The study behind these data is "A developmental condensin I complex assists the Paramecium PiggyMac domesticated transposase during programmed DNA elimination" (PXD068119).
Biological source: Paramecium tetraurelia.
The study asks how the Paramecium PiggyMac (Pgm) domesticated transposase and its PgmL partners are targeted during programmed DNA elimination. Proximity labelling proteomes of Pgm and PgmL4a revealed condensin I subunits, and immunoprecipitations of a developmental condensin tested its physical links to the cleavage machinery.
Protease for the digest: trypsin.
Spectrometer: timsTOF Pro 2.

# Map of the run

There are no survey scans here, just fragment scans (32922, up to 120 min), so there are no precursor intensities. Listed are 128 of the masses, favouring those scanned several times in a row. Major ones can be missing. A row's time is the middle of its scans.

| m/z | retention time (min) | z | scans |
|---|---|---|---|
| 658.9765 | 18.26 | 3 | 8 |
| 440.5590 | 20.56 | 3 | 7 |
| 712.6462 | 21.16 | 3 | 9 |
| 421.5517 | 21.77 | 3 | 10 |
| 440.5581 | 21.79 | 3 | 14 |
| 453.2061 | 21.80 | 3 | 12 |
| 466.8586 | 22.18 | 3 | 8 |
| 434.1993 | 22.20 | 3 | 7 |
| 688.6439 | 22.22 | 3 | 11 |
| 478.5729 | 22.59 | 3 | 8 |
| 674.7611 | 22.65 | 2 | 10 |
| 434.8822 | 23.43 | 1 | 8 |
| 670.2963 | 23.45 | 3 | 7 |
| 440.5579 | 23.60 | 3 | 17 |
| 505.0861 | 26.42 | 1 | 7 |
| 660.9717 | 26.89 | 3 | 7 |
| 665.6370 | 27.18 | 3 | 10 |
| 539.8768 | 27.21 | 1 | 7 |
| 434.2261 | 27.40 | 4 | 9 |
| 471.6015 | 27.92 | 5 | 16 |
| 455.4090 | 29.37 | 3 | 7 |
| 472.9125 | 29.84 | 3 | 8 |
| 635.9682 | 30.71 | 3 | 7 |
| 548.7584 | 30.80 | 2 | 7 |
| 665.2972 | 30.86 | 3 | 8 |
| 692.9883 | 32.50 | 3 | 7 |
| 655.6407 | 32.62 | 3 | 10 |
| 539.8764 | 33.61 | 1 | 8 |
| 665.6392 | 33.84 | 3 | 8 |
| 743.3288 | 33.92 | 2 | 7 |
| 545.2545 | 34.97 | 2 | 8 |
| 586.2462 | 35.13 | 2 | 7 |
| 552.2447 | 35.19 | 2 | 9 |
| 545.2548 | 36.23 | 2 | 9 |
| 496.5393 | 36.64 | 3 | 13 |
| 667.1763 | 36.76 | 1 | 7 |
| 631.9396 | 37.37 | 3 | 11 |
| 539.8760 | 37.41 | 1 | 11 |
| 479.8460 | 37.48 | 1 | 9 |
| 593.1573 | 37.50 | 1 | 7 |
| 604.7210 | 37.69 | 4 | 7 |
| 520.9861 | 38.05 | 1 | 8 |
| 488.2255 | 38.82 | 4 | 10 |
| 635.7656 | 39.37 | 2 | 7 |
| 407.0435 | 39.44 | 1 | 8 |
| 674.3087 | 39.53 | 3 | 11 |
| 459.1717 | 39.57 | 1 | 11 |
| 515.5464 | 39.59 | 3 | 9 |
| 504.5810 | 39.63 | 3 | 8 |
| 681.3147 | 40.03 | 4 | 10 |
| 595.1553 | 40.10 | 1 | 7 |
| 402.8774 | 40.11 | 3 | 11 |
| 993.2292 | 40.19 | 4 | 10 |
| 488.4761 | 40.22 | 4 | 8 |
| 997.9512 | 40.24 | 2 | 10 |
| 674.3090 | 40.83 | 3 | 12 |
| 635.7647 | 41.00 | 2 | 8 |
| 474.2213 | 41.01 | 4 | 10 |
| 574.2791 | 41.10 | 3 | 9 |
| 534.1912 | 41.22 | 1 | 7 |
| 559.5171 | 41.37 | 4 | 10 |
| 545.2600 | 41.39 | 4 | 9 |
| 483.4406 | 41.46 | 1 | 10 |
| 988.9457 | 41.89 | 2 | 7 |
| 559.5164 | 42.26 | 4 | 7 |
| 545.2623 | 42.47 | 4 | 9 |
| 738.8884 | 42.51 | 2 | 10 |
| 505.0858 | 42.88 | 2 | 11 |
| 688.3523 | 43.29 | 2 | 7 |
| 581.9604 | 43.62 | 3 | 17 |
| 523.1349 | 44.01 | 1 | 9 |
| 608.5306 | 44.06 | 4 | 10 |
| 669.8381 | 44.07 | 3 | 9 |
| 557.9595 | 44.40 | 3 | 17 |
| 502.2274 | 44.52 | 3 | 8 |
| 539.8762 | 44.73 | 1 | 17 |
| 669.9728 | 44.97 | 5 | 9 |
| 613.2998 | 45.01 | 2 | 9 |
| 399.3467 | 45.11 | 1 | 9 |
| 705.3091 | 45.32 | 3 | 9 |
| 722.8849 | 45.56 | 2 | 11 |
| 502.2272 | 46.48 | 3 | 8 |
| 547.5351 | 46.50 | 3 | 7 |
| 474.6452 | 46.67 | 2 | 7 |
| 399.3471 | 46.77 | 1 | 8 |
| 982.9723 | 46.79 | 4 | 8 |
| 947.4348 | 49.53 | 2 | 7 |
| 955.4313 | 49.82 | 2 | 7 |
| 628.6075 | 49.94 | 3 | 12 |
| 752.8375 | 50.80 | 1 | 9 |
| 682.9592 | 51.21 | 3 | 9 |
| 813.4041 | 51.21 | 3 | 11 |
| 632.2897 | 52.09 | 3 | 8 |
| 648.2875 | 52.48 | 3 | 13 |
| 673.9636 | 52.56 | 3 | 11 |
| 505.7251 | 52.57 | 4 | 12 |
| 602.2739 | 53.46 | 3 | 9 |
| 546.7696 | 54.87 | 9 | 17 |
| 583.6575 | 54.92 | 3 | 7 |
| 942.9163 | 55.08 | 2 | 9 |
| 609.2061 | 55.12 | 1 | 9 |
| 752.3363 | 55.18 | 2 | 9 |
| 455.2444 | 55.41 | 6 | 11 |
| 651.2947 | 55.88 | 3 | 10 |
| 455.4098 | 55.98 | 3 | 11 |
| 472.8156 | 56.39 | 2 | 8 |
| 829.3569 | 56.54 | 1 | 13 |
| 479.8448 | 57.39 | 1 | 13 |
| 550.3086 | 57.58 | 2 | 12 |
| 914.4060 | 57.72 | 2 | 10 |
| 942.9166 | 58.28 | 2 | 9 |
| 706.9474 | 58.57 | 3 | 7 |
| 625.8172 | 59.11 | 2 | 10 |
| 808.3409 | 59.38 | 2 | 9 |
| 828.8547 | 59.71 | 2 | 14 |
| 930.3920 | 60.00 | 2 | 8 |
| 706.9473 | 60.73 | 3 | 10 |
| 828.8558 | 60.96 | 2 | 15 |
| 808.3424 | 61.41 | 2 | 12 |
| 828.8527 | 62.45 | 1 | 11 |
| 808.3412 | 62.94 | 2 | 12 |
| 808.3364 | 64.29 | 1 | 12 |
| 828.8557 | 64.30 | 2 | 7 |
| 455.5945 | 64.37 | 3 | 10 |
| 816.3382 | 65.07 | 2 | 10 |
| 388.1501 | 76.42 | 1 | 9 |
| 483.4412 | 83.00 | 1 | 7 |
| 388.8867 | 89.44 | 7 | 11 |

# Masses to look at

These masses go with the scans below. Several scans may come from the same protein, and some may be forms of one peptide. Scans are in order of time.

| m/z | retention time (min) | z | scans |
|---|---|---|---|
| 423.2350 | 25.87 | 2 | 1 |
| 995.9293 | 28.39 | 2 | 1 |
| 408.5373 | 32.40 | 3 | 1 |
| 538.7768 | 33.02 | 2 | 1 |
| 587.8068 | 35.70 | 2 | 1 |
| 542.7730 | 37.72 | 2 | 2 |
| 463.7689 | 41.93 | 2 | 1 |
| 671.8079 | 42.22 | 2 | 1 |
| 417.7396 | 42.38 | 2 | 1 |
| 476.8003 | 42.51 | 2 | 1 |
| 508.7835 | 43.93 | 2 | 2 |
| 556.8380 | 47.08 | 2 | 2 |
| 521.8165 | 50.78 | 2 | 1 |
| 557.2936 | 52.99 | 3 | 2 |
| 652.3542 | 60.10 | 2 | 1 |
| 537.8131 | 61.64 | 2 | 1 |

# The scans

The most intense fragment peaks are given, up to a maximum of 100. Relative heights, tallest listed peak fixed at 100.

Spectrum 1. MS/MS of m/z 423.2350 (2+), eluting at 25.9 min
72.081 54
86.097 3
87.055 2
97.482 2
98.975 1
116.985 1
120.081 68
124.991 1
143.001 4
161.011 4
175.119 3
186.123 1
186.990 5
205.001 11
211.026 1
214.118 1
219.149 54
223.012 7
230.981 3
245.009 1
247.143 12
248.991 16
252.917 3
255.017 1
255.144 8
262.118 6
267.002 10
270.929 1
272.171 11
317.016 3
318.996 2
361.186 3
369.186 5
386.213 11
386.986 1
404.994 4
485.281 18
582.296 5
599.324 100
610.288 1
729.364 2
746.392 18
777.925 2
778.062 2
Shortlist: {"VFNVNPR": 0.99}
Identified fragments:
175.119	y1
272.171	y2
386.213	y3
485.281	y4
599.324	y5
746.392	y6
247.143	b2
361.186	b3
255.144	y2-NH3
369.186	y3-NH3
582.296	y5-NH3
729.364	y6-NH3
219.149	a2
186.123	int. NV-CO
214.118	int. NV
262.118	int. FN
72.081	immonium V
87.055	immonium N
120.081	immonium F

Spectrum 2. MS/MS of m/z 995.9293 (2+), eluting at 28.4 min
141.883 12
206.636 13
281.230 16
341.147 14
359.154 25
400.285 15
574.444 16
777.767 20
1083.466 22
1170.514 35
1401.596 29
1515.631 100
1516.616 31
Shortlist: {"SSTTVNC[Carbamidomethyl]ASC[Carbamidomethyl]TTSVEC[Carbamidomethyl]VK": 0.60, "something else": 0.40}
Identified fragments:
1083.466	y9
1170.514	y10
1401.596	y12
1515.631	y13
359.154	b4-H2O

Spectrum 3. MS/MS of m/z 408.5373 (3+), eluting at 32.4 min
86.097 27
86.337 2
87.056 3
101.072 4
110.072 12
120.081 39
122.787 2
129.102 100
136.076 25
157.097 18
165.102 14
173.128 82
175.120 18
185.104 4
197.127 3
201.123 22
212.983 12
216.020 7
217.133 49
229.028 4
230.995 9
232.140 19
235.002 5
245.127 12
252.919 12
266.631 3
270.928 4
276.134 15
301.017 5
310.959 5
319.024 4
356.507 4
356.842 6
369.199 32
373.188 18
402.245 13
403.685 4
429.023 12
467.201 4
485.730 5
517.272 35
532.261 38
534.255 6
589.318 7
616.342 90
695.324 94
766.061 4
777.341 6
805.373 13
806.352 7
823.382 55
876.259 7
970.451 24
Shortlist: {"GVPFQYYHGR": 0.99}
Identified fragments:
175.120	y1
232.140	y2
369.199	y3
185.104	y3++
532.261	y4
266.631	y4++
695.324	y5
823.382	y6
970.451	y7
485.730	y7++
534.255	y8++
356.507	y8+++
157.097	b2
806.352	y6-NH3
403.685	y6-NH3++
129.102	a2
197.127	int. VP
217.133	int. PF-CO
245.127	int. PF
276.134	int. FQ
373.188	int. PFQ
101.072	immonium Q
110.072	immonium H
120.081	immonium F
136.076	immonium Y

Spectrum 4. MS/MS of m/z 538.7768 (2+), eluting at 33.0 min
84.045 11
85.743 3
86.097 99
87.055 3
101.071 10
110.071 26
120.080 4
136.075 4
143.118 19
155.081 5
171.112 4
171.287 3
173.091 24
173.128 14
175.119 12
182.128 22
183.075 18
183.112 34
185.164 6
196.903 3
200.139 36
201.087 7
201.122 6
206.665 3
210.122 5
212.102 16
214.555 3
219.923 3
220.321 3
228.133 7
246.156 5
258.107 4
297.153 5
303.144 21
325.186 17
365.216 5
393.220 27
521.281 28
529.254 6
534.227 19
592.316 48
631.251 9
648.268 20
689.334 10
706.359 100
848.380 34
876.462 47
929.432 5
Shortlist: {"EAGLNAQFAR": 0.99}
Identified fragments:
175.119	y1
246.156	y2
393.220	y3
521.281	y4
592.316	y5
706.359	y6
876.462	y8
201.087	b2
258.107	b3
689.334	y6-NH3
183.075	b2-H2O
173.091	a2
143.118	int. GL-CO
171.112	int. GL
200.139	int. LN-CO
228.133	int. LN
84.045	immonium E-H2O
86.097	immonium L/I
87.055	immonium N
101.071	immonium Q
120.080	immonium F

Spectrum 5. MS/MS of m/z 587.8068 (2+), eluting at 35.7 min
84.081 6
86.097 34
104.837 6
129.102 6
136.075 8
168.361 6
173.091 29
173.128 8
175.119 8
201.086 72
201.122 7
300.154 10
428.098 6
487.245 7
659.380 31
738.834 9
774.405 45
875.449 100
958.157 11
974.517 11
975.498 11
Shortlist: {"AEVTDASNVLR": 0.99}
Identified fragments:
175.119	y1
659.380	y6
774.405	y7
875.449	y8
974.517	y9
201.086	b2
300.154	b3
173.091	a2
173.128	int. VT-CO
201.122	int. VT
86.097	immonium L/I

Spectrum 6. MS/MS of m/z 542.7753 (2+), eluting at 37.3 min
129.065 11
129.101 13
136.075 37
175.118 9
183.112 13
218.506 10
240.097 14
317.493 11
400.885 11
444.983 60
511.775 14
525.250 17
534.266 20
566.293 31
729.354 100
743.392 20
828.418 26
Shortlist: {"QQVYDIYR": 0.99}
Identified fragments:
175.118	y1
566.293	y4
729.354	y5
828.418	y6
240.097	b2-NH3
534.266	parent-NH3++
136.075	immonium Y

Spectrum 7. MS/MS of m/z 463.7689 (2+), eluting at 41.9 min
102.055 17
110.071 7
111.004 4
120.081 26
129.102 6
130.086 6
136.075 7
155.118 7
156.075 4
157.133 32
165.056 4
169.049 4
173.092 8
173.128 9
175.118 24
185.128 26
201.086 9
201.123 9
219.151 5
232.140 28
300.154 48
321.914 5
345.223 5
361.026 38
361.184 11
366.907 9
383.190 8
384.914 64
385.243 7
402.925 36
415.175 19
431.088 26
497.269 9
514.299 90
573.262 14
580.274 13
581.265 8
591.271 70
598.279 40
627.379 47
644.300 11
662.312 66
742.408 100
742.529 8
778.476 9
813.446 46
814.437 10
Shortlist: {"IADIPLER": 0.99}
Identified fragments:
175.118	y1
514.299	y4
627.379	y5
742.408	y6
813.446	y7
185.128	b2
300.154	b3
497.269	y4-NH3
157.133	a2
102.055	immonium E

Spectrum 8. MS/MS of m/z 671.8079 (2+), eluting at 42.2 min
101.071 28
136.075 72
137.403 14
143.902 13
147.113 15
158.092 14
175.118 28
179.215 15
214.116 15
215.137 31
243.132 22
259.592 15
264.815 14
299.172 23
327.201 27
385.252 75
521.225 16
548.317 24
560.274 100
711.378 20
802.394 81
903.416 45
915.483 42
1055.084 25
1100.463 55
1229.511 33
Shortlist: {"IEDC[Carbamidomethyl]NYYPIR": 0.99}
Identified fragments:
175.118	y1
385.252	y3
548.317	y4
711.378	y5
1100.463	y8
1229.511	y9
243.132	b2
158.092	y1-NH3
215.137	a2
136.075	immonium Y

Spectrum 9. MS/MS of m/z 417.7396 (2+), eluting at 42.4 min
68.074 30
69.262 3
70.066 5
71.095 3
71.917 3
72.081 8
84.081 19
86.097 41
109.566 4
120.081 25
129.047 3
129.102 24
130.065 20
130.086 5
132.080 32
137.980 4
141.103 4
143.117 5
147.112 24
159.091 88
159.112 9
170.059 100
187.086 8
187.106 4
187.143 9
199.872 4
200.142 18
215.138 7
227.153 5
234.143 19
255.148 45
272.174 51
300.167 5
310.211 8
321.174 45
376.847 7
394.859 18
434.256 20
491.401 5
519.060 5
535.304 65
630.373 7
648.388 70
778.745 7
Shortlist: {"WLTLSSK": 0.99}
Identified fragments:
147.112	y1
234.143	y2
321.174	y3
434.256	y4
535.304	y5
648.388	y6
300.167	b2
129.102	y1-H2O
130.086	y1-NH3
630.373	y6-H2O
272.174	a2
187.143	int. LT-CO
215.138	int. LT
84.081	immonium K-NH3
86.097	immonium L/I
159.091	immonium W

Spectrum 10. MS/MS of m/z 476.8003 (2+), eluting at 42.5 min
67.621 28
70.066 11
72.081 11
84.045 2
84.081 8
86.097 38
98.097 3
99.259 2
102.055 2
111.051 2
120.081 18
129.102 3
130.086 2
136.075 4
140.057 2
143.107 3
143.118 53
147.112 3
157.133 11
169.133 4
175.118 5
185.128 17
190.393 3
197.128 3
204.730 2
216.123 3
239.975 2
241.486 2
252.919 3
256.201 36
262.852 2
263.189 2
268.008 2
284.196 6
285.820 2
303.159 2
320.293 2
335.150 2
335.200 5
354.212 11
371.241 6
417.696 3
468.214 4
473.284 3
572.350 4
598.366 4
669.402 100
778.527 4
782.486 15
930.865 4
Shortlist: {"AIVPVIQGR": 0.95}
Identified fragments:
175.118	y1
473.284	y4
572.350	y5
669.402	y6
185.128	b2
284.196	b3
157.133	a2
256.201	a3
169.133	int. VP-CO
197.128	int. VP
70.066	immonium P
72.081	immonium V
84.045	immonium Q-NH3
86.097	immonium L/I

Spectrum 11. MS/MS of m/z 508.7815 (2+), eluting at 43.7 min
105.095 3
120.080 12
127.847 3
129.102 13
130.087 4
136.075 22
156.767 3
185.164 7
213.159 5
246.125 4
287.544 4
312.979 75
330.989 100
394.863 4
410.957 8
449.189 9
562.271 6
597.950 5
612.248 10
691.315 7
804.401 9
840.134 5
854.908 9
Shortlist: {"VLIELC[Carbamidomethyl]NR": 0.90}
Identified fragments:
449.189	y3
562.271	y4
691.315	y5
804.401	y6
213.159	b2
185.164	a2

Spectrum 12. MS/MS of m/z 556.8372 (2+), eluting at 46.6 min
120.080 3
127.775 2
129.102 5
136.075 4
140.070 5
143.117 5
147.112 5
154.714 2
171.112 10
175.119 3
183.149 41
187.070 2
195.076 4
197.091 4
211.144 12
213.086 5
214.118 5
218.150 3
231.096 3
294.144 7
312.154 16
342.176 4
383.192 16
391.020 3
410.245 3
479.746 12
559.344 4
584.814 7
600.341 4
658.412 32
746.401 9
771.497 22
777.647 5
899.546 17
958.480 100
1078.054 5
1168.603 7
Shortlist: {"VNQIVEIVAK": 0.99}
Identified fragments:
147.112	y1
218.150	y2
559.344	y5
658.412	y6
771.497	y7
899.546	y8
214.118	b2
342.176	b3
129.102	y1-H2O
197.091	b2-NH3

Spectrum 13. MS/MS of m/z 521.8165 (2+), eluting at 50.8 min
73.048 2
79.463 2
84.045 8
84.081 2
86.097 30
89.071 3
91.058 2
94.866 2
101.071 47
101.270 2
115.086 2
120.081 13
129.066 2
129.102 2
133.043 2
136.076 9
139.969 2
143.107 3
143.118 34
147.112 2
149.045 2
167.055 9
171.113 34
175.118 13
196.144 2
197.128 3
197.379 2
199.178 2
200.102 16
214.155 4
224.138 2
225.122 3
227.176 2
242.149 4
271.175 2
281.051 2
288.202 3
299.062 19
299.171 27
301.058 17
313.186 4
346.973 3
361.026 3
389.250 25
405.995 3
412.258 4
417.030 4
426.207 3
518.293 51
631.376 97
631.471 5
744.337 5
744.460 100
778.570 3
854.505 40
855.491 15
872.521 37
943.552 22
Shortlist: {"VAQLLETLR": 0.99}
Identified fragments:
175.118	y1
288.202	y2
389.250	y3
518.293	y4
631.376	y5
744.460	y6
872.521	y7
943.552	y8
171.113	b2
299.171	b3
412.258	b4
854.505	y7-H2O
855.491	y7-NH3
143.118	a2
271.175	a3
199.178	int. LL-CO
200.102	int. AQ
214.155	int. QL-CO
227.176	int. LL
242.149	int. QL
313.186	int. AQL
84.045	immonium E-H2O
86.097	immonium L/I
101.071	immonium Q

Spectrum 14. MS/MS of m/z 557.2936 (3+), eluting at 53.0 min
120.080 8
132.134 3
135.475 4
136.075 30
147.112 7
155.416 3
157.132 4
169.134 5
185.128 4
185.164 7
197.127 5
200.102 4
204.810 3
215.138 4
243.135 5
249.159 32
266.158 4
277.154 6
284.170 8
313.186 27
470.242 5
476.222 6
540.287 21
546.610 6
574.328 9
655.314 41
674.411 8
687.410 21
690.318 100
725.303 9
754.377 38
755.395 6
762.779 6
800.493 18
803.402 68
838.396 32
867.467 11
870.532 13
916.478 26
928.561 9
Shortlist: {"RGDFVDILVDGAQHK": 0.99}
Identified fragments:
147.112	y1
284.170	y2
540.287	y5
655.314	y6
754.377	y7
867.467	y8
476.222	b4
690.318	b6
803.402	b7
916.478	b8
266.158	y2-H2O
200.102	int. AQ
120.080	immonium F

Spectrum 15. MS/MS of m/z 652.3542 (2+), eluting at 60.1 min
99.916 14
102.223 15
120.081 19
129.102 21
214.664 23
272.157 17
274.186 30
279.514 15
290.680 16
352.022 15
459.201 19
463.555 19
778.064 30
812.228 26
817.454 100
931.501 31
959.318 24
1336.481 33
Shortlist: {"SALTNPAFLDVR": 0.90}
Identified fragments:
274.186	y2
817.454	y7
931.501	y8
272.157	b3
120.081	immonium F

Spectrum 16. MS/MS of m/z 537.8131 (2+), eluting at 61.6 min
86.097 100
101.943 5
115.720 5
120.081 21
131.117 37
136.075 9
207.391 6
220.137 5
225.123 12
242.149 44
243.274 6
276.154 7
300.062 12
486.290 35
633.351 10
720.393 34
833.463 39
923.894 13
Shortlist: {"LQLSFPIEK": 0.99}
Identified fragments:
276.154	y2
486.290	y4
633.351	y5
720.393	y6
833.463	y7
242.149	b2
225.123	b2-NH3
86.097	immonium L/I
120.081	immonium F

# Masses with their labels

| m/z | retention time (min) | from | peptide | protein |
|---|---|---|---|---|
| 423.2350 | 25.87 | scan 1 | VFNVNPR | 60S ribosomal protein L21 (A0CC56) |
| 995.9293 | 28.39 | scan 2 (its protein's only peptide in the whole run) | SSTTVNC[Carbamidomethyl]ASC[Carbamidomethyl]TTSVEC[Carbamidomethyl]VK (uncertain) | Mini antigen (A0CCI1), if the peptide is right (rests on one peptide) |
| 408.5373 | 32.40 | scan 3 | GVPFQYYHGR | 60S ribosomal protein L21 (A0CC56) |
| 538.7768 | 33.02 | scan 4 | EAGLNAQFAR | 60S ribosomal protein L13 (A0DQJ2) |
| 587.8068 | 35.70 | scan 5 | AEVTDASNVLR | Trichocyst matrix protein (A0E5D5) |
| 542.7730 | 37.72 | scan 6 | QQVYDIYR | RNA helicase (A0BKU6) |
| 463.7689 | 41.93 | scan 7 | IADIPLER | Uncharacterized protein (A0DJC4) |
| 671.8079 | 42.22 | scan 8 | IEDC[Carbamidomethyl]NYYPIR | Uncharacterized protein (A0DJC4) |
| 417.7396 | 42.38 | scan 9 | WLTLSSK | Chromosome undetermined scaffold_33, whole genome shotgun sequence (A0D0F9) |
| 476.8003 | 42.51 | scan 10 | AIVPVIQGR | RNA helicase (A0BKU6) |
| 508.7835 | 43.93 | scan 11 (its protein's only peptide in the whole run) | VLIELC[Carbamidomethyl]NR | RAP domain-containing protein (A0DBY9) (rests on one peptide) |
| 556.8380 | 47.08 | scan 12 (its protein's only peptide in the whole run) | VNQIVEIVAK | Aconitate hydratase (A0CV24) (rests on one peptide) |
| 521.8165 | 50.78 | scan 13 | VAQLLETLR | Trichocyst matrix protein (A0E5D5) |
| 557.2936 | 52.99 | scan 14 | RGDFVDILVDGAQHK | 60S ribosomal protein L21 (A0CC56) |
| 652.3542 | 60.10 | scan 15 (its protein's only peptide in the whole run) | SALTNPAFLDVR | Prohibitin (A0CKC6) (rests on one peptide) |
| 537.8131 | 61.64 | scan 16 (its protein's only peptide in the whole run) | LQLSFPIEK | CS domain-containing protein (A0C997) (rests on one peptide) |

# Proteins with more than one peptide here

- Scans 1, 3 and 14: 3 peptides of 60S ribosomal protein L21 (GSPATT00037157001, A0CC56). These scans cover residues 36-60 and 64-70 of its 158 residues.
- Scans 5 and 13: 2 peptides of Trichocyst matrix protein (GSPATT00023679001, A0E5D5). These scans cover residues 88-98 and 225-233 of its 364 residues.
- Scans 6 and 10: 2 peptides of RNA helicase (GSPATT00029794001, A0BKU6). These scans cover residues 52-60 and 183-190 of its 395 residues.
- Scans 7 and 8: 2 peptides of Uncharacterized protein (GSPATT00017485001, A0DJC4). These scans cover residues 166-173 and 398-407 of its 817 residues.